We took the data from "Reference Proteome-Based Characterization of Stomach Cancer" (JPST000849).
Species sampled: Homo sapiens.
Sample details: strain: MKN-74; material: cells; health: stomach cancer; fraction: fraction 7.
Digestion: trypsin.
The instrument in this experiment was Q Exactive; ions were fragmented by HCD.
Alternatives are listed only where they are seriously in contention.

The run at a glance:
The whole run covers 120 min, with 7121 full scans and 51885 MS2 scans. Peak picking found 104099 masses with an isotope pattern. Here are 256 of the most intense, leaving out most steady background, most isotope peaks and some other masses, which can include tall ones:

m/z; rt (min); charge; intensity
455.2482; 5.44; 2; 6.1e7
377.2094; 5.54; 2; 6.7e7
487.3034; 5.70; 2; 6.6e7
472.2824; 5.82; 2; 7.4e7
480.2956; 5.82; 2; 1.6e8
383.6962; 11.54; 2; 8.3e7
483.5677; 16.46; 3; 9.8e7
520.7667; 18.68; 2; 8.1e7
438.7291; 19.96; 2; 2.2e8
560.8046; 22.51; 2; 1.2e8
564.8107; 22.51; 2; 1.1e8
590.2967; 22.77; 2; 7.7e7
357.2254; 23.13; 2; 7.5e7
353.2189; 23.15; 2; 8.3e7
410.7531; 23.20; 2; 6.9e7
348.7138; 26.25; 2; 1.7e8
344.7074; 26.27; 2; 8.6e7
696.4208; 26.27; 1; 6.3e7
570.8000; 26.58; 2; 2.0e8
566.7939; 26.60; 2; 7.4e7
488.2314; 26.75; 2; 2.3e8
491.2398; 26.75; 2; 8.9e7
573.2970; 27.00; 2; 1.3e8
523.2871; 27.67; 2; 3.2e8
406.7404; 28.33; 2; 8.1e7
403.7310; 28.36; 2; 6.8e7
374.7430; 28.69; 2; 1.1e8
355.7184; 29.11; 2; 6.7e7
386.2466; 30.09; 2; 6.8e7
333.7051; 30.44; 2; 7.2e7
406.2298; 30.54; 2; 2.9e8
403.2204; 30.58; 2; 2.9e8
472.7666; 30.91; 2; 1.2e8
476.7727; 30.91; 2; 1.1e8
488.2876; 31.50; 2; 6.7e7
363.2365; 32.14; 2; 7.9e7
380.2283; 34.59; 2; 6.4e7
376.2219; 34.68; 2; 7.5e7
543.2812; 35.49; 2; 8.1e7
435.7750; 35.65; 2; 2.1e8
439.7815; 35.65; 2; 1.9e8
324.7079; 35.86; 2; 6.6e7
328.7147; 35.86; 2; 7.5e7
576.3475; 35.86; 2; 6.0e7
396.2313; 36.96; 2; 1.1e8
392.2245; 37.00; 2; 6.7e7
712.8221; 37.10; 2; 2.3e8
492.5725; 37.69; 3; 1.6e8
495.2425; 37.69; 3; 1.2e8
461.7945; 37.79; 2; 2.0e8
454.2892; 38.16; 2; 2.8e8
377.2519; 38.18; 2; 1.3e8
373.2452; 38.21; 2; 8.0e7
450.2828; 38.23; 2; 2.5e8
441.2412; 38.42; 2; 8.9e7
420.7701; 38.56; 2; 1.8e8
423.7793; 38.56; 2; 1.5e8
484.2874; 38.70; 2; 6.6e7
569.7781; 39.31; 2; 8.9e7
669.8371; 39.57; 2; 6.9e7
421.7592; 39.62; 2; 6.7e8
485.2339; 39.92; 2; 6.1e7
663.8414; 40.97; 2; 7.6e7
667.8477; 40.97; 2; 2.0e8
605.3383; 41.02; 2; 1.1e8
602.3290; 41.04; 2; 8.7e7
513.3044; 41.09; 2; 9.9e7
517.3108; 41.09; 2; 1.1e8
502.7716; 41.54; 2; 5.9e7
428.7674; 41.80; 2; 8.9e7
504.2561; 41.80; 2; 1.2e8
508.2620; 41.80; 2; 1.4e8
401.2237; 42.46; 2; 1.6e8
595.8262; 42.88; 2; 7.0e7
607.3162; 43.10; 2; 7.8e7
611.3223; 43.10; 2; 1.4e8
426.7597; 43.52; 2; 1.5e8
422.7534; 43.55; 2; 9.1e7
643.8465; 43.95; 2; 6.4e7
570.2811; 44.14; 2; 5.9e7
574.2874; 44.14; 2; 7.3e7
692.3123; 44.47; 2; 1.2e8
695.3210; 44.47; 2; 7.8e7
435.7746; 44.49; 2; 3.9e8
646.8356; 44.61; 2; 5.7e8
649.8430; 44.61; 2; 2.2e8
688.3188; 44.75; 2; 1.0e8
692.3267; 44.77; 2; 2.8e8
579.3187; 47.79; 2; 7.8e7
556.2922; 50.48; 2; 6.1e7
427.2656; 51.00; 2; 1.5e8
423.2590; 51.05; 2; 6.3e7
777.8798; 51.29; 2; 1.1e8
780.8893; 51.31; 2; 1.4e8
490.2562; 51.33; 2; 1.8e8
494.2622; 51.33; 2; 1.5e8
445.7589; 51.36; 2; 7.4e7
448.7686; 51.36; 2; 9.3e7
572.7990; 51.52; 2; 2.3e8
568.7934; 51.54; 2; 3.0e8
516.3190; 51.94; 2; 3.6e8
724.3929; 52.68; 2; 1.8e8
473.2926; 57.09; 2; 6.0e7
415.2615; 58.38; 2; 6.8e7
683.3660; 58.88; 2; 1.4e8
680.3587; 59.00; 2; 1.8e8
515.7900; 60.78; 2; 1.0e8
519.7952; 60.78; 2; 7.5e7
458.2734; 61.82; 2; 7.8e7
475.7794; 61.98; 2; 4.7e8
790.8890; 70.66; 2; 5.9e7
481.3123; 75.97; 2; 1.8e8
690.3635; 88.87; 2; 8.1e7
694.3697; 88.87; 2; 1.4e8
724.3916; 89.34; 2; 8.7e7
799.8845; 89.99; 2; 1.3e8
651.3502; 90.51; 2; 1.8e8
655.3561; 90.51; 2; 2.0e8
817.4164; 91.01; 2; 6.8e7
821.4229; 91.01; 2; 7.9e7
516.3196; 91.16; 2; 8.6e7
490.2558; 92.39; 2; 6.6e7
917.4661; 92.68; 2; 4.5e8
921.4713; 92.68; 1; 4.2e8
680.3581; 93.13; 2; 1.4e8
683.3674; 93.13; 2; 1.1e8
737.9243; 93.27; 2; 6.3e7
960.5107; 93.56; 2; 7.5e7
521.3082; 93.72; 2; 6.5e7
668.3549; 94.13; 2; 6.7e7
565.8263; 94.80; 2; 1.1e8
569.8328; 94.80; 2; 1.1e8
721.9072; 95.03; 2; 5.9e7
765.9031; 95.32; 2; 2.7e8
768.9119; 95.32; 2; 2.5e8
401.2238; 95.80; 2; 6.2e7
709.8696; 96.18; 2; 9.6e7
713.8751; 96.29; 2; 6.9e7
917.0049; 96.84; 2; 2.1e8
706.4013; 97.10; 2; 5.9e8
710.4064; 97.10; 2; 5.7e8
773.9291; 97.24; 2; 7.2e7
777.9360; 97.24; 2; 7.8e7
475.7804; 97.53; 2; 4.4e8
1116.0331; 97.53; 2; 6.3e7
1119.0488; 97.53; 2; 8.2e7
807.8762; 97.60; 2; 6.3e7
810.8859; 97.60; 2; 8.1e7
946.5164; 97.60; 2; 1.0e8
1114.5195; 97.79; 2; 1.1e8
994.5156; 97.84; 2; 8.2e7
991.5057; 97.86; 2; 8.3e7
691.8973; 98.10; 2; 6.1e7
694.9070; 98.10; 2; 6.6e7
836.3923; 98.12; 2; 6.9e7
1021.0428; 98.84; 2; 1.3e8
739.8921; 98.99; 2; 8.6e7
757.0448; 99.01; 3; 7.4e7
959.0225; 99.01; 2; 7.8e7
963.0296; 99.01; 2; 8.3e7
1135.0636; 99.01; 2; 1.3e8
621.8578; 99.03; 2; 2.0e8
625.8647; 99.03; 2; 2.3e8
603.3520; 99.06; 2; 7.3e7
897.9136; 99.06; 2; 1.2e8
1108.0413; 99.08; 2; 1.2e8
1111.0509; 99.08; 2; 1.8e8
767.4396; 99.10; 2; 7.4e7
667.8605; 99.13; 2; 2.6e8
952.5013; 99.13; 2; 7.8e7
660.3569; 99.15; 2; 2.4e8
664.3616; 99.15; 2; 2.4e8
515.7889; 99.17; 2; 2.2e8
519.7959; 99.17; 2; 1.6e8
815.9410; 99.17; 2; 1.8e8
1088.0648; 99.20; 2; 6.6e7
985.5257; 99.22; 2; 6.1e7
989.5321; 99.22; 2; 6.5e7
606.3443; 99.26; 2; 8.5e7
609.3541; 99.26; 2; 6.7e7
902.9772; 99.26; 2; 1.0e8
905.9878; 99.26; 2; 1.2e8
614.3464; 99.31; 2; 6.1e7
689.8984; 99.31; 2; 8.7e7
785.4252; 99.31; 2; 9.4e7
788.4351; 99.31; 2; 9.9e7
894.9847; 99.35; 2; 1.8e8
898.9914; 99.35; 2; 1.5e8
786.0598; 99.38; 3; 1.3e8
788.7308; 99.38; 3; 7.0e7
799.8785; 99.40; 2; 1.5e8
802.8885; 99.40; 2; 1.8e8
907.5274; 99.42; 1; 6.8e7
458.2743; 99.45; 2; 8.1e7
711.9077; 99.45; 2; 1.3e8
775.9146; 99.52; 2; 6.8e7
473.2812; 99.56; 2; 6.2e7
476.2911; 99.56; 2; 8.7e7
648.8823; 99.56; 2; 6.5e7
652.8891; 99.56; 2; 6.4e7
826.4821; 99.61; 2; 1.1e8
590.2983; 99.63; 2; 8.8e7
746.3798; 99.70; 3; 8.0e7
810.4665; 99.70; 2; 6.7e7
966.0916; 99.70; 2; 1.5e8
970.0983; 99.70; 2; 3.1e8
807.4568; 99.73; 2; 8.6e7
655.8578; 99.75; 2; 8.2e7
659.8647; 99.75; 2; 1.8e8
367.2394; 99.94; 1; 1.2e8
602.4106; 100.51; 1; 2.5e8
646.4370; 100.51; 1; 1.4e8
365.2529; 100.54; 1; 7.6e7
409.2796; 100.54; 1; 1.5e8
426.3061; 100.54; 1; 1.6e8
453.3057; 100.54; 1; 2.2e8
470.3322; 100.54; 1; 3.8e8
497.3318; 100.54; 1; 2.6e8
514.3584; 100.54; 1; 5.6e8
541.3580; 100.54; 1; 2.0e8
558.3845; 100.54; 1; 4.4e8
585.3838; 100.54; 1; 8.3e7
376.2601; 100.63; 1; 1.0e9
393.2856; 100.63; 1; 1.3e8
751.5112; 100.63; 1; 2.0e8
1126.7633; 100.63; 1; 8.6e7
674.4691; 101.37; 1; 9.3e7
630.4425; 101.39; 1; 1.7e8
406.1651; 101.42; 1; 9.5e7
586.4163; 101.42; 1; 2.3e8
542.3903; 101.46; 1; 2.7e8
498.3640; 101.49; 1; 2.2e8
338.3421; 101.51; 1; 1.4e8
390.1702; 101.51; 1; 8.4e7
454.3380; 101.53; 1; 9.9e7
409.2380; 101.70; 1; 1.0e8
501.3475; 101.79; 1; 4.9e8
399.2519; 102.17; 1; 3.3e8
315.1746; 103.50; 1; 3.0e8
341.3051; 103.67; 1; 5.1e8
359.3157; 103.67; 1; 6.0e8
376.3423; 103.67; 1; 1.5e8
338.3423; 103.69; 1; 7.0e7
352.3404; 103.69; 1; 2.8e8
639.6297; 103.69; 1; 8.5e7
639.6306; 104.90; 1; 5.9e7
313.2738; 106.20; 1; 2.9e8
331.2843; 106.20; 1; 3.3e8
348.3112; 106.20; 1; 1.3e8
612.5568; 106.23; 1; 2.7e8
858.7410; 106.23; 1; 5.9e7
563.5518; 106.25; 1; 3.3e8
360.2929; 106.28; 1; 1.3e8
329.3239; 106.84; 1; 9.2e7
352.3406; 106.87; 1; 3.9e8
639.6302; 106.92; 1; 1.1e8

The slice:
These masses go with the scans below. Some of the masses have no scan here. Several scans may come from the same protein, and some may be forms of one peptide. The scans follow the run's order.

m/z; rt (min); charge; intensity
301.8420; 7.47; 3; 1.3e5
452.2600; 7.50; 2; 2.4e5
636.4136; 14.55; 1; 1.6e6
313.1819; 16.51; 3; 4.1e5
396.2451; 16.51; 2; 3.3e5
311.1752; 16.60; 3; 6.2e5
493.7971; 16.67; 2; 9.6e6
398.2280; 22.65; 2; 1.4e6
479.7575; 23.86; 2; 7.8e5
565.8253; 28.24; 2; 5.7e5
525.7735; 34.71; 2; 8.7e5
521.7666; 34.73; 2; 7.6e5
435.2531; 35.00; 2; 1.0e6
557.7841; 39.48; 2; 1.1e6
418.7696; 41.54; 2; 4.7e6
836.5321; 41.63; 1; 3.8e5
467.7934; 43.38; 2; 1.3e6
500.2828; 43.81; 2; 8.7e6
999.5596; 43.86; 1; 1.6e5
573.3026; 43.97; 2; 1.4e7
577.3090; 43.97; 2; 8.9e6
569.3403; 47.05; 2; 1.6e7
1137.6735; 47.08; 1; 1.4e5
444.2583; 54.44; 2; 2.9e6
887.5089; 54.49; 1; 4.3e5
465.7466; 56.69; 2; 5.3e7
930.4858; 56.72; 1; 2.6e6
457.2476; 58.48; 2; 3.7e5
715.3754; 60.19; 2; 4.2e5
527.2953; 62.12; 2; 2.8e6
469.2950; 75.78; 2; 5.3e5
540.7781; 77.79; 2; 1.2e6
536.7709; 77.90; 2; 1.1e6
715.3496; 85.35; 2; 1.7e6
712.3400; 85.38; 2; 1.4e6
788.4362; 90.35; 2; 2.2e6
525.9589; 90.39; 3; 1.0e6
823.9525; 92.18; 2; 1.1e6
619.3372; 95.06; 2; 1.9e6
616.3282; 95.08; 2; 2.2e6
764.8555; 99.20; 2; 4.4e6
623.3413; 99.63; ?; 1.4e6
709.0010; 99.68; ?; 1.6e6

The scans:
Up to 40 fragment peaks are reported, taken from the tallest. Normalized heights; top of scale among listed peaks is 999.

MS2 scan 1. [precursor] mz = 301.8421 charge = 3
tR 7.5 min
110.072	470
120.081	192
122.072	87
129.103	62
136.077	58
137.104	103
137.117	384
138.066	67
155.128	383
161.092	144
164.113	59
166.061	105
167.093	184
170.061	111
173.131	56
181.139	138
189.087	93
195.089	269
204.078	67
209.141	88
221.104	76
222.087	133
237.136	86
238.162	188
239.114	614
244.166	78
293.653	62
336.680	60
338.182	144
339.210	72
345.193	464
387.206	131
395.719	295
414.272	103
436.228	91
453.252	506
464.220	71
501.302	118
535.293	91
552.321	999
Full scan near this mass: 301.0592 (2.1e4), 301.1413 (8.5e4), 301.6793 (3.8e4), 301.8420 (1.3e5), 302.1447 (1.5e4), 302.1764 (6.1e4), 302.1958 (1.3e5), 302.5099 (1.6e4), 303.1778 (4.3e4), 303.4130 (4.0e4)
Leading candidate: LTHVNTGR[+6.0201]
P(correct): 99%
Peak annotations: 181.139 = y1, 238.162 = y2, 339.210 = y3, 453.252 = y4, 552.321 = y5, 345.193 = y6(2+), 395.719 = y7(2+), 164.113 = y1-NH3, 436.228 = y4-NH3, 535.293 = y5-NH3, 336.680 = y6-NH3(2+), 387.206 = y7-NH3(2+), 209.141 = internal HV-CO, 221.104 = internal TH-H2O, 237.136 = internal HV, 239.114 = internal TH, 338.182 = internal THV, 110.072 = H immonium

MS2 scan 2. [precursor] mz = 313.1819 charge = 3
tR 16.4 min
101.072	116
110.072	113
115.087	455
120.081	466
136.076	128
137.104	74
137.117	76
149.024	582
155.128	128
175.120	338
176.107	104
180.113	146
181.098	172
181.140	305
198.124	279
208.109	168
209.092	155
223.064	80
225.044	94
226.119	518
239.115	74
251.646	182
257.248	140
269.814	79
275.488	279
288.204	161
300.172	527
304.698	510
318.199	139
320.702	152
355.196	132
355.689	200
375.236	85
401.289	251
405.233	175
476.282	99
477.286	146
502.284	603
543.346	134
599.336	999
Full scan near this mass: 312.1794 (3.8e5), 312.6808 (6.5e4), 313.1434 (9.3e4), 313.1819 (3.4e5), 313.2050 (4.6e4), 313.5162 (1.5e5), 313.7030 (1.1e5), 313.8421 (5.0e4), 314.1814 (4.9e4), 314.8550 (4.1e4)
Leading candidate: LPQPPSHR[+6.0201]
P(correct): 99%
Peak annotations: 181.140 = y1, 318.199 = y2, 405.233 = y3, 502.284 = y4, 251.646 = y4(2+), 599.336 = y5, 300.172 = y5(2+), 275.488 = y7(3+), 355.196 = y6-H2O(2+), 355.689 = y6-NH3(2+), 101.072 = Q immonium, 110.072 = H immonium

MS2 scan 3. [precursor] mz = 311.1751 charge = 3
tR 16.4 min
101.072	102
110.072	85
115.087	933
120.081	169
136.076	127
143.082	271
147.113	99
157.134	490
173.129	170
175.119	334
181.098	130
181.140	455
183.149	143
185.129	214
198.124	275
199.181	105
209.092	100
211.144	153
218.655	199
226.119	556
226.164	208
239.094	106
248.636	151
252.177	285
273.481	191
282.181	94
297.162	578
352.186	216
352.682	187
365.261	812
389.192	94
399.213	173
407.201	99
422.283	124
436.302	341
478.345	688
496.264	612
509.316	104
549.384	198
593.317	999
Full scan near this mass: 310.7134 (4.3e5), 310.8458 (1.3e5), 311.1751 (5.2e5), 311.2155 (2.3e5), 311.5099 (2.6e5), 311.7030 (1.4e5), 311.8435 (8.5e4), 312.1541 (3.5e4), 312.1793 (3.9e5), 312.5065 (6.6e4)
Against scan 2, this peptide measures about 6.02 Da lighter. Shifted by that mass, divided by the ion's charge: that scan's y1 to 175.119, y3 to 399.213, y4 to 496.264, y4(2+) to 248.636, y5 to 593.317.
Leading candidate: LPQPPSHR
P(correct): 99%
Peak annotations: 175.119 = y1, 399.213 = y3, 496.264 = y4, 248.636 = y4(2+), 593.317 = y5, 297.162 = y5(2+), 273.481 = y7(3+), 211.144 = b2, 352.186 = y6-H2O(2+), 352.682 = y6-NH3(2+), 183.149 = a2, 101.072 = Q immonium, 110.072 = H immonium

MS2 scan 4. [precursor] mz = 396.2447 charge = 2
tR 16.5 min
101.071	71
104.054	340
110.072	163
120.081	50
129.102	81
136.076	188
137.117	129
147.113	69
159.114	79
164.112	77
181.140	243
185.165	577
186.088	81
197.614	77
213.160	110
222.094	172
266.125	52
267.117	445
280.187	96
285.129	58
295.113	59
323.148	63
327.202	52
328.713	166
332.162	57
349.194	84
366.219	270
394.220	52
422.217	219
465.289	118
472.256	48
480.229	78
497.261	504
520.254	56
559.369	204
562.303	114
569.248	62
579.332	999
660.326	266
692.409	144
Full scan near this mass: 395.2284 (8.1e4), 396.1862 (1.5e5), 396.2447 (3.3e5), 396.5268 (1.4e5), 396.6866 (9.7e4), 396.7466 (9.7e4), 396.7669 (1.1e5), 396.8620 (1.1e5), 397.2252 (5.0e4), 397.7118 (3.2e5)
Leading candidate: VINVGQR[+6.0201]
P(correct): 99%
Peak annotations: 181.140 = y1, 366.219 = y3, 465.289 = y4, 579.332 = y5, 692.409 = y6, 213.160 = b2, 327.202 = b3, 164.112 = y1-NH3, 349.194 = y3-NH3, 562.303 = y5-NH3, 185.165 = a2, 186.088 = internal GQ, 101.071 = Q immonium

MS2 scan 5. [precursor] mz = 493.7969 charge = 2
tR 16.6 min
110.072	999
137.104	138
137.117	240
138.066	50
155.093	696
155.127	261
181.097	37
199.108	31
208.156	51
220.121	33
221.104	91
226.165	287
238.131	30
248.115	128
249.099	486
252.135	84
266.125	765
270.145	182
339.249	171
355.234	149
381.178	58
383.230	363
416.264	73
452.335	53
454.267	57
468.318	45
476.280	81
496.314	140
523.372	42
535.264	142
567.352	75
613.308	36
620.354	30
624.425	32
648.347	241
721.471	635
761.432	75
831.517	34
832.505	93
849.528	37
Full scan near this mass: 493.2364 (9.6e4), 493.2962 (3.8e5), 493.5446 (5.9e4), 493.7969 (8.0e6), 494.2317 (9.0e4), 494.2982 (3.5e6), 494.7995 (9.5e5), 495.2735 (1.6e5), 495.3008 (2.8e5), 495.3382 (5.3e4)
Leading candidate: HQPTAIIAK[+8.0142]
P(correct): 99%
Peak annotations: 155.127 = y1, 226.165 = y2, 339.249 = y3, 452.335 = y4, 523.372 = y5, 721.471 = y7, 849.528 = y8, 266.125 = b2, 535.264 = b5, 648.347 = b6, 761.432 = b7, 137.117 = y1-H2O, 208.156 = y2-H2O, 831.517 = y8-H2O, 832.505 = y8-NH3, 416.264 = y8-H2O(2+), 248.115 = b2-H2O, 249.099 = b2-NH3, 238.131 = a2, 620.354 = a6, 181.097 = internal PT-H2O, 199.108 = internal PT, 252.135 = internal PTA-H2O, 270.145 = internal PTA, 383.230 = internal PTAI, 496.314 = internal PTAII, 567.352 = internal PTAIIA, 110.072 = H immonium

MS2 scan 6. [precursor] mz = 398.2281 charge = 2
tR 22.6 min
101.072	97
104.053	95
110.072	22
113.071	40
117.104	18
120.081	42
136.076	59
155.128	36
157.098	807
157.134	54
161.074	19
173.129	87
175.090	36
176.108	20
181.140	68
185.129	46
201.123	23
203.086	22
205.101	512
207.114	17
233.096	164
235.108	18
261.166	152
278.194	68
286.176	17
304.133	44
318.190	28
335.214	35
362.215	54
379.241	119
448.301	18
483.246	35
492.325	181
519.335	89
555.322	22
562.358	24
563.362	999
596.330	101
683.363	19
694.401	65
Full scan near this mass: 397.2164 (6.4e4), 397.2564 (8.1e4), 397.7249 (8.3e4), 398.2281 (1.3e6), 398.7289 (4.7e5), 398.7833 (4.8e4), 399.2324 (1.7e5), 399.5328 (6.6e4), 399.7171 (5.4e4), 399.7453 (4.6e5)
Leading candidate: TMAITPR[+6.0201]
P(correct): 99%
Peak annotations: 181.140 = y1, 278.194 = y2, 379.241 = y3, 492.325 = y4, 563.362 = y5, 694.401 = y6, 233.096 = b2, 304.133 = b3, 261.166 = y2-NH3, 362.215 = y3-NH3, 205.101 = a2, 157.134 = internal AI-CO, 175.090 = internal MA-CO, 185.129 = internal AI, 203.086 = internal MA, 286.176 = internal AIT, 104.053 = M immonium

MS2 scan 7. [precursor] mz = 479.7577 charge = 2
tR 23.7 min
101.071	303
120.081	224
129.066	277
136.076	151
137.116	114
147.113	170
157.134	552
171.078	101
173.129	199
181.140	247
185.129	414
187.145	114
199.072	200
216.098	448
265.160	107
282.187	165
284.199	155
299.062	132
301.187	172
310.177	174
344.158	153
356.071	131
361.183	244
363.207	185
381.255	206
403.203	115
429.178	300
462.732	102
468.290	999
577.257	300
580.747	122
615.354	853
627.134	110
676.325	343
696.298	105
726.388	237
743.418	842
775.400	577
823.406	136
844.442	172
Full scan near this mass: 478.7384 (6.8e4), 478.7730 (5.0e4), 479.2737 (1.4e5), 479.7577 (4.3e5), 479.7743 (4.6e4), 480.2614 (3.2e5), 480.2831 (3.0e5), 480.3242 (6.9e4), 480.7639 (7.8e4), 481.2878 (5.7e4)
Leading candidate: TNQFSVTR[+6.0201]
P(correct): 99%
Peak annotations: 181.140 = y1, 282.187 = y2, 381.255 = y3, 468.290 = y4, 615.354 = y5, 743.418 = y6, 216.098 = b2, 344.158 = b3, 265.160 = y2-NH3, 726.388 = y6-NH3, 363.207 = y6-H2O(2+), 199.072 = b2-NH3, 101.071 = Q immonium, 120.081 = F immonium

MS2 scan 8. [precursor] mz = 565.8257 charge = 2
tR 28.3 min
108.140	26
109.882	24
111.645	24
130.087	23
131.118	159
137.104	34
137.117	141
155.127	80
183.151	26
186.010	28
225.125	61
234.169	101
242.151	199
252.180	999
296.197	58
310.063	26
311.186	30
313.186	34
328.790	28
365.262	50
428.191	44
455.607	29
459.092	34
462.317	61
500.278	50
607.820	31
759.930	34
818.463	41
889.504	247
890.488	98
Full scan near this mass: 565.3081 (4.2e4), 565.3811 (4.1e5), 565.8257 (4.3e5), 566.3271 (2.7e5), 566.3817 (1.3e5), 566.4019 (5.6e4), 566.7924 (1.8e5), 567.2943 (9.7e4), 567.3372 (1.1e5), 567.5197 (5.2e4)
Leading candidate: LQAQNNPLPK[+8.0142]
P(correct): 99%
Peak annotations: 155.127 = y1, 252.180 = y2, 365.262 = y3, 462.317 = y4, 818.463 = y7, 889.504 = y8, 242.151 = b2, 313.186 = b3, 137.117 = y1-H2O, 234.169 = y2-H2O, 225.125 = b2-NH3, 428.191 = internal AQNN

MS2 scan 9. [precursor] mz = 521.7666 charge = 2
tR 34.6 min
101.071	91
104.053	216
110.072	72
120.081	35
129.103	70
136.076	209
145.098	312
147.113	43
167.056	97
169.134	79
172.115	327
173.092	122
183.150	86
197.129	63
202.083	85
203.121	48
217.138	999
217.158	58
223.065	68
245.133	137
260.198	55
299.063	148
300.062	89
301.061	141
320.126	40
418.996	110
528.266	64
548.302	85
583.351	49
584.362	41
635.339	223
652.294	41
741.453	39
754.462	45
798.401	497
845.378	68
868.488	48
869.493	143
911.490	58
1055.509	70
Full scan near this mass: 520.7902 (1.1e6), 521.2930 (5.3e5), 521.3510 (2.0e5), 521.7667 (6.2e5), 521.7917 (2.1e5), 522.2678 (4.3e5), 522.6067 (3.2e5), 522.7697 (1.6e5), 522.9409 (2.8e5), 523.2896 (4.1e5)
Leading candidate: MIYSSSNLK
P(correct): 99%
Peak annotations: 147.113 = y1, 260.198 = y2, 548.302 = y5, 635.339 = y6, 798.401 = y7, 911.490 = y8, 245.133 = b2, 129.103 = y1-H2O, 217.138 = a2, 202.083 = internal SN, 104.053 = M immonium, 136.076 = Y immonium

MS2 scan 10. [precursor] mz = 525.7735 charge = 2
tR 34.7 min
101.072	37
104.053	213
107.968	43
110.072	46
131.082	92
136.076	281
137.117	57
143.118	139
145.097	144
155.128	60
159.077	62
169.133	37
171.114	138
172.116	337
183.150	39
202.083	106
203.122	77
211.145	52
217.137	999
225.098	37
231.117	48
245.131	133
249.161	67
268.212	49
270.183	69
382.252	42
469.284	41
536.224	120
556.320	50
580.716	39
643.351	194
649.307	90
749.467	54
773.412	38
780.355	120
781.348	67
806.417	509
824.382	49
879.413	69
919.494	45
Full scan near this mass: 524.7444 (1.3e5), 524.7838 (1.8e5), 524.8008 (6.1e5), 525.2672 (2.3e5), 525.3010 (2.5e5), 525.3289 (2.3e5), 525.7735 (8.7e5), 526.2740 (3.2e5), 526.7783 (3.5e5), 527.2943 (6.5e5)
Relative to scan 9, the neutral mass is about 8.01 Da heavier. The peaks in common include that scan's b2. Moved by the same mass: that scan's y1 to 155.128, y2 to 268.212, y5 to 556.320, y6 to 643.351, y7 to 806.417.
Leading candidate: MIYSSSNLK[+8.0142]
P(correct): 99%
Peak annotations: 155.128 = y1, 268.212 = y2, 382.252 = y3, 469.284 = y4, 556.320 = y5, 643.351 = y6, 806.417 = y7, 919.494 = y8, 245.131 = b2, 137.117 = y1-H2O, 217.137 = a2, 202.083 = internal SN, 104.053 = M immonium, 136.076 = Y immonium

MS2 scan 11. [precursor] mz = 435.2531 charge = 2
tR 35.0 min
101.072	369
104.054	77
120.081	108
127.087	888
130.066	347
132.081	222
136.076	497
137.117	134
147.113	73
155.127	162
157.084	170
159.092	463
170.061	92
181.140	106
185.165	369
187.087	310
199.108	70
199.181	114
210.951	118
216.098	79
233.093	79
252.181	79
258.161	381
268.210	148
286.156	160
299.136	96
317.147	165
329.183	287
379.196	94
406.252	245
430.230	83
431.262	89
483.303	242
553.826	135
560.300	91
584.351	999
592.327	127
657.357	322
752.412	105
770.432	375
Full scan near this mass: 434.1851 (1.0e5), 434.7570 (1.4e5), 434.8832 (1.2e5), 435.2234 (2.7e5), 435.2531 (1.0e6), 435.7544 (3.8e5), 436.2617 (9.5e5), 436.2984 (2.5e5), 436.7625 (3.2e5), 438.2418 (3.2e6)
Leading candidate: VWTSQLK[+8.0142]
P(correct): 99%
Peak annotations: 155.127 = y1, 268.210 = y2, 483.303 = y4, 584.351 = y5, 770.432 = y6, 286.156 = b2, 137.117 = y1-H2O, 752.412 = y6-H2O, 258.161 = a2, 299.136 = internal TSQ-H2O, 317.147 = internal TSQ, 329.183 = internal SQL, 430.230 = internal TSQL, 101.072 = Q immonium, 159.092 = W immonium

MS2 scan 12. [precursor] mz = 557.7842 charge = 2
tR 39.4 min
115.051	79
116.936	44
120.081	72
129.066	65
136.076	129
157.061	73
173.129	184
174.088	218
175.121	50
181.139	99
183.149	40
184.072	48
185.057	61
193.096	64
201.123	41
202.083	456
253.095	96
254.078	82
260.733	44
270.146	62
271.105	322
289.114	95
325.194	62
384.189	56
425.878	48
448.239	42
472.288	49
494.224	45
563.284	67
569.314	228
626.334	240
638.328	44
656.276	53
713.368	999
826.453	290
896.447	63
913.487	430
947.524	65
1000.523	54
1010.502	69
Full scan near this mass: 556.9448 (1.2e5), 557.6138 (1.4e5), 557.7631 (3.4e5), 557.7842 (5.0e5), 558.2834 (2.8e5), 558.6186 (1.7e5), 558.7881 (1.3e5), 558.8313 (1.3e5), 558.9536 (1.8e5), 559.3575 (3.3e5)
Leading candidate: NSSISGPFGSR[+6.0201]
P(correct): 99%
Peak annotations: 181.139 = y1, 325.194 = y3, 569.314 = y5, 626.334 = y6, 713.368 = y7, 826.453 = y8, 913.487 = y9, 1000.523 = y10, 202.083 = b2, 289.114 = b3, 896.447 = y9-NH3, 448.239 = y9-H2O(2+), 184.072 = b2-H2O, 185.057 = b2-NH3, 271.105 = b3-H2O, 384.189 = b4-H2O, 174.088 = a2, 173.129 = internal SI-CO, 201.123 = internal SI, 120.081 = F immonium

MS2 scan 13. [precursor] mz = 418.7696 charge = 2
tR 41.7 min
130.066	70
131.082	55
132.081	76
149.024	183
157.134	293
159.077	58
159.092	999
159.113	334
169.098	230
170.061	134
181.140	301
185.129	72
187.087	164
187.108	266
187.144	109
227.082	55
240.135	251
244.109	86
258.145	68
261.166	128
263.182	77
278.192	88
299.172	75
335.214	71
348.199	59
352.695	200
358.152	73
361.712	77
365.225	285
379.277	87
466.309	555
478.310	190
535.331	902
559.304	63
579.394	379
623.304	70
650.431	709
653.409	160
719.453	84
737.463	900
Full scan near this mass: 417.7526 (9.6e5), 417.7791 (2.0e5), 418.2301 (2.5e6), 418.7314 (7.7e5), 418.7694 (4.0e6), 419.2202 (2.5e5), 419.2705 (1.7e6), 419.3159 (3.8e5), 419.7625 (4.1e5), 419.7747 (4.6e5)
Leading candidate: VSALSVVR[+6.0201]
P(correct): 99%
Peak annotations: 181.140 = y1, 379.277 = y3, 466.309 = y4, 579.394 = y5, 650.431 = y6, 737.463 = y7, 187.108 = b2, 258.145 = b3, 263.182 = y2-NH3, 719.453 = y7-H2O, 169.098 = b2-H2O, 240.135 = b3-H2O, 159.113 = a2, 131.082 = internal SA-CO, 157.134 = internal AL-CO, 159.077 = internal SA, 185.129 = internal AL

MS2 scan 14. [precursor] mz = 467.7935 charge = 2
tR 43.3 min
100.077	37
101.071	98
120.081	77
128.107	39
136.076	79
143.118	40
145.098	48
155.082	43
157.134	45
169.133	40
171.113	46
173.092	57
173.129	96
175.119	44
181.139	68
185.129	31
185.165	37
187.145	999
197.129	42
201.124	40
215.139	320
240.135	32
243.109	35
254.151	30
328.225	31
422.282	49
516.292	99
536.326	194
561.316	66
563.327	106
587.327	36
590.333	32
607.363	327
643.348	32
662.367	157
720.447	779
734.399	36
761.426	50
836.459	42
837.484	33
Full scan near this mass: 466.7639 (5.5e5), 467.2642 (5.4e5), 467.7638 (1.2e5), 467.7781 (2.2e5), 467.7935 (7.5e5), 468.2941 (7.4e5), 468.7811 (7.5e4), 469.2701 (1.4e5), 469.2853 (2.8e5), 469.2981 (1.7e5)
Leading candidate: TILANGALR[+6.0201]
P(correct): 99%
Peak annotations: 181.139 = y1, 422.282 = y4, 536.326 = y5, 607.363 = y6, 720.447 = y7, 215.139 = b2, 328.225 = b3, 590.333 = y6-NH3, 197.129 = b2-H2O, 187.145 = a2, 157.134 = internal LA-CO, 185.129 = internal LA, 243.109 = internal ANG

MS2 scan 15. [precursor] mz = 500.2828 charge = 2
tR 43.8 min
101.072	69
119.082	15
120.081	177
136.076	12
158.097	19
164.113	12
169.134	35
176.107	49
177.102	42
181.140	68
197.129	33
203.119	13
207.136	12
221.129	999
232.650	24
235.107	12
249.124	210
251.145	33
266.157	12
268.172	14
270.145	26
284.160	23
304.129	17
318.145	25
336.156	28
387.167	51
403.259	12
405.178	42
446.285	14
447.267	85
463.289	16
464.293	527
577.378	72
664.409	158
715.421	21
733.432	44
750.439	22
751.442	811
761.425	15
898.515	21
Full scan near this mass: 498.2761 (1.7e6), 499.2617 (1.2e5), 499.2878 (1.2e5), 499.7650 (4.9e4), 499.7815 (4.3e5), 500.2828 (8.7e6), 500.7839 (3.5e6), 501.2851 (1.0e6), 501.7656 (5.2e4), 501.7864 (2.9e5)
Leading candidate: TFSSIPVSR[+6.0201]
P(correct): 99%
Peak annotations: 181.140 = y1, 268.172 = y2, 464.293 = y4, 232.650 = y4(2+), 577.378 = y5, 664.409 = y6, 751.442 = y7, 898.515 = y8, 249.124 = b2, 336.156 = b3, 164.113 = y1-NH3, 251.145 = y2-NH3, 446.285 = y4-H2O, 447.267 = y4-NH3, 733.432 = y7-H2O, 318.145 = b3-H2O, 405.178 = b4-H2O, 221.129 = a2, 169.134 = internal PV-CO, 197.129 = internal PV, 235.107 = internal FS, 284.160 = internal PVS, 120.081 = F immonium

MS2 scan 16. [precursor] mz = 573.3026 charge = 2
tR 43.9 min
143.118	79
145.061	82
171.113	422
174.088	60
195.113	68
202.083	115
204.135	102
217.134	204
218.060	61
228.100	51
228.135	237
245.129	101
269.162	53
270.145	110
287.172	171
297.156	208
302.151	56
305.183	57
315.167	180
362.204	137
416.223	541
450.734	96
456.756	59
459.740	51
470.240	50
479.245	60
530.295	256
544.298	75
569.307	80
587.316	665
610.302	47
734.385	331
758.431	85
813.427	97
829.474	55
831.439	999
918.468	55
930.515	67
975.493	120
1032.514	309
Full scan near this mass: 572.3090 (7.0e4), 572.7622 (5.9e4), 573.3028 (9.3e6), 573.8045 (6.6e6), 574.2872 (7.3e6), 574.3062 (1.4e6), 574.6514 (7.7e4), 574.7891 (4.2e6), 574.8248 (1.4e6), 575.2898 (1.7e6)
Leading candidate: LGGSPFGPAGTGK
P(correct): 99%
Peak annotations: 204.135 = y2, 305.183 = y3, 362.204 = y4, 530.295 = y6, 587.316 = y7, 734.385 = y8, 831.439 = y9, 416.223 = y9(2+), 918.468 = y10, 459.740 = y10(2+), 975.493 = y11, 1032.514 = y12, 171.113 = b2, 228.135 = b3, 315.167 = b4, 287.172 = y3-H2O, 569.307 = y7-H2O, 813.427 = y9-H2O, 450.734 = y10-H2O(2+), 479.245 = y11-H2O(2+), 297.156 = b4-H2O, 143.118 = a2, 145.061 = internal GS, 202.083 = internal GGS, 217.134 = internal PF-CO, 245.129 = internal PF, 302.151 = internal PFG, 470.240 = internal PFGPA

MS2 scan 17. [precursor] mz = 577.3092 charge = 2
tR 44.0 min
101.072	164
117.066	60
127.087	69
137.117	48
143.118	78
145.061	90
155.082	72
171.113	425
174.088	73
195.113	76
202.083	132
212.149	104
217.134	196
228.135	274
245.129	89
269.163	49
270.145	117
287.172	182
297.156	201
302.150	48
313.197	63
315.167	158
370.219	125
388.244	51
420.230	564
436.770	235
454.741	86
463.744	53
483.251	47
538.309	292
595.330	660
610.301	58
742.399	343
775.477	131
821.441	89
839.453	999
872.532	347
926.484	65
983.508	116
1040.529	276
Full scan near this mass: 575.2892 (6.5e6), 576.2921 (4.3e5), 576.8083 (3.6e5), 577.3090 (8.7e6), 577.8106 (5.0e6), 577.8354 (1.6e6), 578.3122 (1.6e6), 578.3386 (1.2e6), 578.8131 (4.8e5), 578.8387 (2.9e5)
Against scan 16, the neutral mass is about 8.01 Da heavier. Shared peaks include that scan's b2, b3 and b4. Moved by the same mass: scan 16's y2 to 212.149, y3 to 313.197, y4 to 370.219, y6 to 538.309, y7 to 595.330.
Leading candidate: LGGSPFGPAGTGK[+8.0142]
P(correct): 99%
Peak annotations: 212.149 = y2, 313.197 = y3, 370.219 = y4, 538.309 = y6, 595.330 = y7, 742.399 = y8, 839.453 = y9, 420.230 = y9(2+), 926.484 = y10, 463.744 = y10(2+), 983.508 = y11, 1040.529 = y12, 171.113 = b2, 228.135 = b3, 315.167 = b4, 137.117 = y1-H2O, 821.441 = y9-H2O, 454.741 = y10-H2O(2+), 483.251 = y11-H2O(2+), 297.156 = b4-H2O, 143.118 = a2, 287.172 = a4, 117.066 = internal GS-CO, 127.087 = internal GP-CO, 145.061 = internal GS, 155.082 = internal GP, 202.083 = internal GGS, 217.134 = internal PF-CO, 245.129 = internal PF, 302.150 = internal PFG

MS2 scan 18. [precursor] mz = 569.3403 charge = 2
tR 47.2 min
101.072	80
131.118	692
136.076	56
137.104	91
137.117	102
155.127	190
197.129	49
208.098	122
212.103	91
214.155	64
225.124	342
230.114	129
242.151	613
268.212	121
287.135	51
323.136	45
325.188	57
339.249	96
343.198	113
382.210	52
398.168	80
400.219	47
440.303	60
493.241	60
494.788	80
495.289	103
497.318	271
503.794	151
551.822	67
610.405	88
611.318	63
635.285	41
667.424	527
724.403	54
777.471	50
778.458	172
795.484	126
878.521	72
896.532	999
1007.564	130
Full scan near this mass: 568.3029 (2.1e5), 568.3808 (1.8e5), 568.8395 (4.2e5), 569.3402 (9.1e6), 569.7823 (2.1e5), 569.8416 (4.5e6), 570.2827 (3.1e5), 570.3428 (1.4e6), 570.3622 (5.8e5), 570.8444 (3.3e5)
Leading candidate: LQTQGLGTALK[+8.0142]
P(correct): 99%
Peak annotations: 155.127 = y1, 268.212 = y2, 339.249 = y3, 497.318 = y5, 610.405 = y6, 667.424 = y7, 795.484 = y8, 896.532 = y9, 242.151 = b2, 343.198 = b3, 137.117 = y1-H2O, 777.471 = y8-H2O, 778.458 = y8-NH3, 878.521 = y9-H2O, 1007.564 = y10-NH3, 503.794 = y10-H2O(2+), 225.124 = b2-NH3, 325.188 = b3-H2O, 214.155 = a2, 212.103 = internal QT-H2O, 230.114 = internal QT, 287.135 = internal TQG, 400.219 = internal TQGL, 101.072 = Q immonium

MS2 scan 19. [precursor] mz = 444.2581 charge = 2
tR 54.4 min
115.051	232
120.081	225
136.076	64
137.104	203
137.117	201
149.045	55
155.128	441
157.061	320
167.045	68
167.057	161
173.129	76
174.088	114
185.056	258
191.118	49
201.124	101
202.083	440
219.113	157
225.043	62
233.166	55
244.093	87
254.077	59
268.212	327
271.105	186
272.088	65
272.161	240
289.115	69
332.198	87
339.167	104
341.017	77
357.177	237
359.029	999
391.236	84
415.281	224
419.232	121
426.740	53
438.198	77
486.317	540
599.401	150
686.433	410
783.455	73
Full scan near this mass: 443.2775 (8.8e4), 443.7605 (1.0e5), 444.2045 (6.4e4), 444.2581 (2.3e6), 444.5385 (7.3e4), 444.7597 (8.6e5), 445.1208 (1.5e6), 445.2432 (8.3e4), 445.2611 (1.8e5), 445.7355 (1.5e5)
Leading candidate: SNSLAFIK[+8.0142]
P(correct): 99%
Peak annotations: 155.128 = y1, 268.212 = y2, 415.281 = y3, 486.317 = y4, 599.401 = y5, 686.433 = y6, 202.083 = b2, 289.115 = b3, 137.117 = y1-H2O, 783.455 = y7-NH3, 185.056 = b2-NH3, 271.105 = b3-H2O, 272.088 = b3-NH3, 174.088 = a2, 173.129 = internal SL-CO, 191.118 = internal AF-CO, 201.124 = internal SL, 219.113 = internal AF, 272.161 = internal SLA, 332.198 = internal LAF, 419.232 = internal SLAF, 120.081 = F immonium

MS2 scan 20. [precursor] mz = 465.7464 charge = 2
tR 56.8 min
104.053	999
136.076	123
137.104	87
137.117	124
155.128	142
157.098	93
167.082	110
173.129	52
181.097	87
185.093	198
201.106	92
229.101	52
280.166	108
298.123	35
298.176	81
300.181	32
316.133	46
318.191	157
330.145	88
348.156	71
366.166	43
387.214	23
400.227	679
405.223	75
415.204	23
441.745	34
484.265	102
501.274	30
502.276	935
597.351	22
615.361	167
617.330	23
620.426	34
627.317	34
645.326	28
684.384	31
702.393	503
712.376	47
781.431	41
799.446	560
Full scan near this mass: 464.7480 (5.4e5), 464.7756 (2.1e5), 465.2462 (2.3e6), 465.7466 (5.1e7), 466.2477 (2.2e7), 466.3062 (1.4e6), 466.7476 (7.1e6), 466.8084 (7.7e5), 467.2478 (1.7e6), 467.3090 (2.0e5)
Leading candidate: MPSLPSYK[+8.0142]
P(correct): 99%
Peak annotations: 155.128 = y1, 318.191 = y2, 405.223 = y3, 502.276 = y4, 615.361 = y5, 702.393 = y6, 799.446 = y7, 400.227 = y7(2+), 229.101 = b2, 316.133 = b3, 137.117 = y1-H2O, 300.181 = y2-H2O, 387.214 = y3-H2O, 484.265 = y4-H2O, 597.351 = y5-H2O, 684.384 = y6-H2O, 781.431 = y7-H2O, 298.123 = b3-H2O, 201.106 = a2, 157.098 = internal PS-CO, 167.082 = internal PS-H2O, 185.093 = internal PS, 280.166 = internal PSL-H2O, 298.176 = internal PSL, 330.145 = internal PSY-H2O, 348.156 = internal PSY, 645.326 = internal PSLPSY, 104.053 = M immonium, 136.076 = Y immonium

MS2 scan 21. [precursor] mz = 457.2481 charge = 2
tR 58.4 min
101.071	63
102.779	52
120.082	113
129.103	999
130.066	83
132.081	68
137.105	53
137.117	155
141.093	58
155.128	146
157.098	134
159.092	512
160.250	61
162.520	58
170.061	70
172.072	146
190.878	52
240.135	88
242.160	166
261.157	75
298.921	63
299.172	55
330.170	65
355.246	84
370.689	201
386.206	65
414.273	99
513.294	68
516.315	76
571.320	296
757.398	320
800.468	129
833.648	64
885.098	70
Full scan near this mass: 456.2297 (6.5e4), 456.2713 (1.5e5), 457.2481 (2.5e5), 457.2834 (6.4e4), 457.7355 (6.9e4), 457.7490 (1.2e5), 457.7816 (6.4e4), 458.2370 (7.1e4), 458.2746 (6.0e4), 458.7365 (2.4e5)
Leading candidate: GVWSELSK[+8.0142]
P(correct): 99%
Peak annotations: 155.128 = y1, 242.160 = y2, 355.246 = y3, 571.320 = y5, 757.398 = y6, 157.098 = b2, 137.117 = y1-H2O, 370.689 = y6-NH3(2+), 129.103 = a2, 330.170 = internal SEL, 159.092 = W immonium

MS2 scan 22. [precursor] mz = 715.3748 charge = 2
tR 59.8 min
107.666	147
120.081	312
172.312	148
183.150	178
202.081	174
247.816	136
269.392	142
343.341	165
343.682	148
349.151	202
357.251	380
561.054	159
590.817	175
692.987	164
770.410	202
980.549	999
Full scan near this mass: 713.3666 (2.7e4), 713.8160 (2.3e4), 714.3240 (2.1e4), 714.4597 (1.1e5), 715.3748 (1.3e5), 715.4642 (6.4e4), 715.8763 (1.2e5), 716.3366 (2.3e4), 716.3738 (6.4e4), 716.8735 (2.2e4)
Leading candidate: NSFTPLSSSNTIR[+6.0201]
P(correct): 80%
Peak annotations: 770.410 = y7, 980.549 = y9, 202.081 = b2, 349.151 = b3, 120.081 = F immonium

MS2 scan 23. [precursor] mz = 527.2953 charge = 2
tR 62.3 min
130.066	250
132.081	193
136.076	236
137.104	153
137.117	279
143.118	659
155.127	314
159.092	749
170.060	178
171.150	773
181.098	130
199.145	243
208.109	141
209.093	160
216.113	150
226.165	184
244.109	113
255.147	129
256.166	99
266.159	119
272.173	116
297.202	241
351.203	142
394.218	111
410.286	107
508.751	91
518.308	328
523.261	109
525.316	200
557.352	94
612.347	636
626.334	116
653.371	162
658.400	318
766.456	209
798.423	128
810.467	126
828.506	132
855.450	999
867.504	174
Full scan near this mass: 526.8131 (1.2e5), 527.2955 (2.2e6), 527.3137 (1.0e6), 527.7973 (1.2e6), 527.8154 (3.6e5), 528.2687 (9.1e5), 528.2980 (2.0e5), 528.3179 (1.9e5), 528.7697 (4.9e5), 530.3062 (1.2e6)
Leading candidate: WTLLQEQK[+8.0142]
P(correct): 95%
Peak annotations: 155.127 = y1, 653.371 = y5, 766.456 = y6, 867.504 = y7, 137.117 = y1-H2O, 266.159 = y2-NH3, 394.218 = y3-H2O, 523.261 = y4-NH3, 159.092 = W immonium
Probably mixed in: VVGWSGPVPR (2+), giving 199.145 = b2, 256.166 = b3, 272.173 = y2, 525.316 = y5, 612.347 = y6, 798.423 = y7, 855.450 = y8

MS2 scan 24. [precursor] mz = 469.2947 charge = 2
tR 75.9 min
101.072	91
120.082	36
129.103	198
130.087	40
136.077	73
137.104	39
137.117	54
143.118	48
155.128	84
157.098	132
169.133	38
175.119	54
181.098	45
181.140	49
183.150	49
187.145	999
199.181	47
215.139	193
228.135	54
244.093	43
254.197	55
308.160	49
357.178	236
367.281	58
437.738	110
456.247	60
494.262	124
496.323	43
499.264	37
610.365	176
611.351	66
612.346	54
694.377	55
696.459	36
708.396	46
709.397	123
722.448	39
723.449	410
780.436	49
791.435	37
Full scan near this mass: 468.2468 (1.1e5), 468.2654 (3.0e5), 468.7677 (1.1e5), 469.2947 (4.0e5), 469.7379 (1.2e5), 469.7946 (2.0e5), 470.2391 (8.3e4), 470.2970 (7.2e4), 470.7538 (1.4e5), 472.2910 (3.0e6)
Leading candidate: TLINELVK[+8.0142]
P(correct): 99%
Peak annotations: 155.128 = y1, 254.197 = y2, 367.281 = y3, 496.323 = y4, 610.365 = y5, 723.449 = y6, 215.139 = b2, 137.117 = y1-H2O, 187.145 = a2, 228.135 = internal IN, 244.093 = internal NE, 357.178 = internal INE, 456.247 = internal NELV

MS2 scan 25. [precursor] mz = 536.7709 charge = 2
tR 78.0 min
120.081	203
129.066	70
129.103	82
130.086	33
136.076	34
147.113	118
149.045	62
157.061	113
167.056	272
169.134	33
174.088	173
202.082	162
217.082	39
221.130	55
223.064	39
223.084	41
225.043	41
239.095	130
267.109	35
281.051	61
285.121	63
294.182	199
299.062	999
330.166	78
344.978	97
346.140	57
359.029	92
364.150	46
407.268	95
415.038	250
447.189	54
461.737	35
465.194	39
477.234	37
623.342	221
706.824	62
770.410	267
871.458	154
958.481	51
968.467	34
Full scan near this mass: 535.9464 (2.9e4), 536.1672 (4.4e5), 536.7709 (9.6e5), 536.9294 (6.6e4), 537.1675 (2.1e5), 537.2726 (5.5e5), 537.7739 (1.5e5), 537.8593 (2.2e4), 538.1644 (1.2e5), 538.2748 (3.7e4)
Leading candidate: NSTFSEIFK
P(correct): 99%
Peak annotations: 147.113 = y1, 294.182 = y2, 407.268 = y3, 623.342 = y5, 770.410 = y6, 871.458 = y7, 202.082 = b2, 129.103 = y1-H2O, 130.086 = y1-NH3, 285.121 = b3-H2O, 174.088 = a2, 330.166 = internal SEI, 346.140 = internal FSE-H2O, 364.150 = internal FSE, 477.234 = internal FSEI, 120.081 = F immonium

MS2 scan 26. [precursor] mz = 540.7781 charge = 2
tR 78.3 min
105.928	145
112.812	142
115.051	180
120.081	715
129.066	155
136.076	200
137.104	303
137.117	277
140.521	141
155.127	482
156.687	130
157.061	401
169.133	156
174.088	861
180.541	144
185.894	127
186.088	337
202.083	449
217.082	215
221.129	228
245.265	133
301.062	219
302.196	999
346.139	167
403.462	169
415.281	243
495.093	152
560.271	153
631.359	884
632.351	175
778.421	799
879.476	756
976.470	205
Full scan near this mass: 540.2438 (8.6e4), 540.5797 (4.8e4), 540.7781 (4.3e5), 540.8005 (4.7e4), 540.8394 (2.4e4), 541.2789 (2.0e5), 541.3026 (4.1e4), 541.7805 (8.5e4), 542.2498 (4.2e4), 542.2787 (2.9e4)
Compared with scan 25, the neutral mass is about 8.01 Da heavier. Shared peaks include scan 25's b2. Moved by the same mass: that scan's y1 to 155.127, y2 to 302.196, y3 to 415.281, y5 to 631.359, y6 to 778.421.
Leading candidate: NSTFSEIFK[+8.0142]
P(correct): 99%
Peak annotations: 155.127 = y1, 302.196 = y2, 415.281 = y3, 631.359 = y5, 778.421 = y6, 879.476 = y7, 202.083 = b2, 137.117 = y1-H2O, 174.088 = a2, 217.082 = internal SE, 120.081 = F immonium

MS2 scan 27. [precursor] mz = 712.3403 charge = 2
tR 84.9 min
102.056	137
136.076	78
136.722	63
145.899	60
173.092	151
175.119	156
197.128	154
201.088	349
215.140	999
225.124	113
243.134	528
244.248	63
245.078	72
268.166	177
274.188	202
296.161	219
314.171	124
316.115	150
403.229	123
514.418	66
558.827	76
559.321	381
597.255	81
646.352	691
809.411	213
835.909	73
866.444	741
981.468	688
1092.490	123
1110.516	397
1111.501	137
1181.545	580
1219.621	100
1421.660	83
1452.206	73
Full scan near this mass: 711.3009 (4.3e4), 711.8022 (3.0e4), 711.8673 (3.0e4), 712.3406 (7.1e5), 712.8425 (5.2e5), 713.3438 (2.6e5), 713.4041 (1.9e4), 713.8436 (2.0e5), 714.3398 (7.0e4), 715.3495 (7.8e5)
Leading candidate: ELAEDGYSGVEVR
P(correct): 99%
Peak annotations: 175.119 = y1, 274.188 = y2, 403.229 = y3, 559.321 = y5, 646.352 = y6, 809.411 = y7, 866.444 = y8, 981.468 = y9, 1110.516 = y10, 1181.545 = y11, 243.134 = b2, 314.171 = b3, 1092.490 = y10-H2O, 225.124 = b2-H2O, 296.161 = b3-H2O, 597.255 = b6-H2O, 102.056 = a1, 215.140 = a2, 173.092 = internal AE-CO, 201.088 = internal AE, 245.078 = internal ED, 316.115 = internal AED, 136.076 = Y immonium

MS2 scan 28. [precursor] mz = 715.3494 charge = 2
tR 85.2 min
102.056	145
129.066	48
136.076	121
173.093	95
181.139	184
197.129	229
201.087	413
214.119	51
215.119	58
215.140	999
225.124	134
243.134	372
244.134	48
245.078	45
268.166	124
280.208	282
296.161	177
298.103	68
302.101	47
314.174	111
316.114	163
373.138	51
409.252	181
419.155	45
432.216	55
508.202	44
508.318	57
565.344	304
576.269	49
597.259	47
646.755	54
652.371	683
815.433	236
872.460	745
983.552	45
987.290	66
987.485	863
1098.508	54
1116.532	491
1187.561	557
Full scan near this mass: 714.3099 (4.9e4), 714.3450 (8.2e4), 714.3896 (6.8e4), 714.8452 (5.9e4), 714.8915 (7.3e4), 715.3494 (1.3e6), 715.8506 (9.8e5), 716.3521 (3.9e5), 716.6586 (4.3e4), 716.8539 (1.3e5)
Compared with scan 27, the neutral mass is about 6.02 Da heavier. The peaks in common include scan 27's b2 and b3. Shifted by that mass: that scan's y1 to 181.139, y2 to 280.208, y3 to 409.252, y5 to 565.344, y6 to 652.371.
Leading candidate: ELAEDGYSGVEVR[+6.0201]
P(correct): 99%
Peak annotations: 181.139 = y1, 280.208 = y2, 409.252 = y3, 508.318 = y4, 565.344 = y5, 652.371 = y6, 815.433 = y7, 872.460 = y8, 987.485 = y9, 1116.532 = y10, 1187.561 = y11, 243.134 = b2, 314.174 = b3, 1098.508 = y10-H2O, 225.124 = b2-H2O, 296.161 = b3-H2O, 597.259 = b6-H2O, 102.056 = a1, 215.140 = a2, 173.093 = internal AE-CO, 201.087 = internal AE, 245.078 = internal ED, 298.103 = internal AED-H2O, 302.101 = internal EDG, 316.114 = internal AED, 373.138 = internal AEDG, 136.076 = Y immonium

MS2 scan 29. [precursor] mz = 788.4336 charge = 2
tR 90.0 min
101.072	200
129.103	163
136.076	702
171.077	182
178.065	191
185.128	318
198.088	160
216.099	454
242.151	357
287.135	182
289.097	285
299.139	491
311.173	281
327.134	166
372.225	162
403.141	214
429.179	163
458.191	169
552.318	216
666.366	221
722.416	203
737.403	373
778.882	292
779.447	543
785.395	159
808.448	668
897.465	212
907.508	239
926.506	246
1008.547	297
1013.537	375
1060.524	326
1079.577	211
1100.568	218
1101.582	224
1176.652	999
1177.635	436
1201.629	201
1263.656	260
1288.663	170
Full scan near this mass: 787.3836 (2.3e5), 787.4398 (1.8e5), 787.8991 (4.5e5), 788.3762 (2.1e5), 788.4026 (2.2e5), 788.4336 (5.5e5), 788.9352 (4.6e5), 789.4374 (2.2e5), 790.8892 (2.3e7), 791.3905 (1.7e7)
Leading candidate: LAGASPATVAAAAAGSGPK[+8.0142]
P(correct): 99%
Peak annotations: 666.366 = y8, 737.403 = y9, 808.448 = y10, 907.508 = y11, 1008.547 = y12, 1079.577 = y13, 1176.652 = y14, 1263.656 = y15, 185.128 = b2, 242.151 = b3, 198.088 = internal GAS-H2O, 216.099 = internal GAS, 287.135 = internal AGAS

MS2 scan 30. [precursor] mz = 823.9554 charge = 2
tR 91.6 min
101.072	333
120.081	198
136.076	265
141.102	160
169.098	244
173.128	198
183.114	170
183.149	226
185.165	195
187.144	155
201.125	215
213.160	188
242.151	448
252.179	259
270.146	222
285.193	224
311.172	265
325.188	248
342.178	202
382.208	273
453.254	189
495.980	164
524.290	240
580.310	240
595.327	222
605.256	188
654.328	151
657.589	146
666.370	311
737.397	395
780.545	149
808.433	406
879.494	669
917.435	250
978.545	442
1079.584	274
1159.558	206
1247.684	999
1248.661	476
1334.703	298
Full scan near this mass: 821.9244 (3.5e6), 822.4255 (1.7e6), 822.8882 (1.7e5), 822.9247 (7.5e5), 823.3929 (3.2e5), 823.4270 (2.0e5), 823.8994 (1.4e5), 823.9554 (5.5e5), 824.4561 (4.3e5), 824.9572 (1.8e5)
Leading candidate: LAGASPATVAAAAAAGSGPK[+8.0142]
P(correct): 99%
Peak annotations: 252.179 = y2, 453.254 = y5, 524.290 = y6, 595.327 = y7, 666.370 = y8, 737.397 = y9, 808.433 = y10, 879.494 = y11, 978.545 = y12, 1079.584 = y13, 1247.684 = y15, 1334.703 = y16, 242.151 = b3, 382.208 = b5-H2O, 141.102 = internal PA-CO, 169.098 = internal PA, 173.128 = internal TV-CO, 183.114 = internal TV-H2O, 201.125 = internal TV, 270.146 = internal PAT

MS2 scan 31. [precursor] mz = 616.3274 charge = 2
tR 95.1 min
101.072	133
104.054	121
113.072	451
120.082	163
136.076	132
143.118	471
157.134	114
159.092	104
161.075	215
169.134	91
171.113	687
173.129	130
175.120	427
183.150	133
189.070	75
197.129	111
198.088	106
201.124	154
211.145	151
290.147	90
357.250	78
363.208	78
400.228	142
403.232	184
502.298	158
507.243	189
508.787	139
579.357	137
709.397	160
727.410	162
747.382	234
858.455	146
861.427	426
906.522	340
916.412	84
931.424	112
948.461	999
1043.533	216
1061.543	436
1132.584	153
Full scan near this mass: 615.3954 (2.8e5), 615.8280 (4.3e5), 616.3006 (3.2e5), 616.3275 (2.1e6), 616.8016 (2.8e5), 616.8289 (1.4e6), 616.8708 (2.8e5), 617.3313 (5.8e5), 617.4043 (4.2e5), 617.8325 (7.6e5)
Leading candidate: VALSNMNVIDR
P(correct): 99%
Peak annotations: 175.120 = y1, 290.147 = y2, 403.232 = y3, 502.298 = y4, 747.382 = y6, 861.427 = y7, 948.461 = y8, 1061.543 = y9, 1132.584 = y10, 171.113 = b2, 1043.533 = y9-H2O, 143.118 = a2, 173.129 = internal LS-CO, 201.124 = internal LS, 104.054 = M immonium

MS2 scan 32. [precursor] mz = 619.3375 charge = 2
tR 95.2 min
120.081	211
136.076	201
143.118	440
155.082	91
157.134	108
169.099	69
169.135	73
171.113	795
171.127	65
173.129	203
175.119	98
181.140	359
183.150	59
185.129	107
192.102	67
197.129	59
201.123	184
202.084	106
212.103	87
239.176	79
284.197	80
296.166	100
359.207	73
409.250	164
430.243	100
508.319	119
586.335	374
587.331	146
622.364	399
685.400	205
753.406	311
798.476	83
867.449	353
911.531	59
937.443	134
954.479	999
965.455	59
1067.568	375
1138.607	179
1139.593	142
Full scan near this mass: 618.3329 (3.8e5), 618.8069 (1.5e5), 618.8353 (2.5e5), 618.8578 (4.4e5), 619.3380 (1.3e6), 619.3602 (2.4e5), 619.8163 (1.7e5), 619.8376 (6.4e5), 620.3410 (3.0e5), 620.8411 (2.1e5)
Compared with scan 31, the neutral mass is about 6.02 Da heavier. Shared peaks include scan 31's b2. Shifted by that mass: that scan's y1 to 181.140, y2 to 296.166, y3 to 409.250, y4 to 508.319, y6 to 753.406.
Leading candidate: VALSNMNVIDR[+6.0201]
P(correct): 99%
Peak annotations: 181.140 = y1, 296.166 = y2, 409.250 = y3, 508.319 = y4, 622.364 = y5, 753.406 = y6, 867.449 = y7, 954.479 = y8, 1067.568 = y9, 1138.607 = y10, 171.113 = b2, 284.197 = b3, 937.443 = y8-NH3, 143.118 = a2, 157.134 = internal AL-CO, 173.129 = internal LS-CO, 185.129 = internal AL, 201.123 = internal LS, 202.084 = internal SN

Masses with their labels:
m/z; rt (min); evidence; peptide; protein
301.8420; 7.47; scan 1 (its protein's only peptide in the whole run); LTHVNTGR[+6.0201]; SDF2 (rests on one peptide)
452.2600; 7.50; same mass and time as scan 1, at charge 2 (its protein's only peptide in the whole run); LTHVNTGR[+6.0201]; SDF2 (rests on one peptide)
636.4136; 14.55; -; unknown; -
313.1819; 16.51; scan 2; LPQPPSHR[+6.0201]; DYNC1H1
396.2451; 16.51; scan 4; VINVGQR[+6.0201]; PFKFB2
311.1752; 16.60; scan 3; LPQPPSHR; DYNC1H1
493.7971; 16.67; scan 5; HQPTAIIAK[+8.0142]; TKT
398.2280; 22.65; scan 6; TMAITPR[+6.0201]; DYNC1H1
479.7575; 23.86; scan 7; TNQFSVTR[+6.0201]; ERGIC3
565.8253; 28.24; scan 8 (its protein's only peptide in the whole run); LQAQNNPLPK[+8.0142]; SLC25A40 (rests on one peptide)
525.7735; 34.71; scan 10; MIYSSSNLK[+8.0142]; RBM27
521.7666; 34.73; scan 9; MIYSSSNLK; RBM27
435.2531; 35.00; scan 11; VWTSQLK[+8.0142]; PFKFB2 (or a close relative)
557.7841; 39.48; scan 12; NSSISGPFGSR[+6.0201]; PWP1
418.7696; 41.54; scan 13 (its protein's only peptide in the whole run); VSALSVVR[+6.0201]; SLC25A13 (rests on one peptide)
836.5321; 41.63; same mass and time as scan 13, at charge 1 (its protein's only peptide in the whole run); VSALSVVR[+6.0201]; SLC25A13 (rests on one peptide)
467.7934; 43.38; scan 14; TILANGALR[+6.0201]; EIF2B2
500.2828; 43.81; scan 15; TFSSIPVSR[+6.0201]; DYNC1H1
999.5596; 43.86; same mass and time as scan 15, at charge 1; TFSSIPVSR[+6.0201]; DYNC1H1
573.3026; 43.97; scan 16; LGGSPFGPAGTGK; DYNC1H1
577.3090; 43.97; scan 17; LGGSPFGPAGTGK[+8.0142]; DYNC1H1
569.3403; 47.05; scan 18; LQTQGLGTALK[+8.0142]; ERO1A (or a close relative)
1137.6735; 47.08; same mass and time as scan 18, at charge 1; LQTQGLGTALK[+8.0142]; ERO1A (or a close relative)
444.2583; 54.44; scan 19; SNSLAFIK[+8.0142]; DYNC1H1
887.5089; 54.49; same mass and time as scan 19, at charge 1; SNSLAFIK[+8.0142]; DYNC1H1
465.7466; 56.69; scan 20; MPSLPSYK[+8.0142]; TKT
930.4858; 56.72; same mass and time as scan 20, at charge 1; MPSLPSYK[+8.0142]; TKT
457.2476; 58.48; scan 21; GVWSELSK[+8.0142]; DYNC1H1
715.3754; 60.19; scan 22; NSFTPLSSSNTIR[+6.0201] (uncertain); PFKFB2, if the peptide is right
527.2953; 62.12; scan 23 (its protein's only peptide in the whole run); WTLLQEQK[+8.0142]; KRT7 (or a close relative) (rests on one peptide)
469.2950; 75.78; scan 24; TLINELVK[+8.0142]; DYNC1H1
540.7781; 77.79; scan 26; NSTFSEIFK[+8.0142]; TKT
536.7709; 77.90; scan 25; NSTFSEIFK; TKT
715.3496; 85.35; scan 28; ELAEDGYSGVEVR[+6.0201]; RPS3
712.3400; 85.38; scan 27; ELAEDGYSGVEVR; RPS3
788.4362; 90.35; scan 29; LAGASPATVAAAAAGSGPK[+8.0142]; a variant or close relative of FLII
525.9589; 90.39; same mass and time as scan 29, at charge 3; LAGASPATVAAAAAGSGPK[+8.0142]; a variant or close relative of FLII
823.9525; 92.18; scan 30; LAGASPATVAAAAAAGSGPK[+8.0142]; FLII
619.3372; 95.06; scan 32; VALSNMNVIDR[+6.0201]; NPEPPS (or a close relative)
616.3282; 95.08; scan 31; VALSNMNVIDR; NPEPPS (or a close relative)
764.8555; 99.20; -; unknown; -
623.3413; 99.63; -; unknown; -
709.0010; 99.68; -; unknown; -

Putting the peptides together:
- Scans 2, 3, 6, 15, 16, 17, 19, 21 and 24: 7 peptides of Cytoplasmic dynein 1 heavy chain 1 (DYNC1H1, Q14204). These scans cover residues 113-120, 1331-1338, 1900-1912, 3133-3140, 3168-3174, 4160-4168 and 4450-4457 of its 4646 residues.
- Scans 4 and 11: 2 peptides of 6-phosphofructo-2-kinase/fructose-2,6-bisphosphatase 2 (PFKFB2, O60825). These scans cover residues 218-224 and 299-305 of its 505 residues. 1 of the peptides could also come from a close relative. Scan 22 may belong here too.
- Scans 5, 20, 25 and 26: 3 peptides of Transketolase (TKT, P29401). These scans cover residues 233-241, 303-310 and 344-352 of its 623 residues.
- Scans 29 and 30: 2 peptides of Protein flightless-1 homolog (FLII, Q13045) or of its close relatives.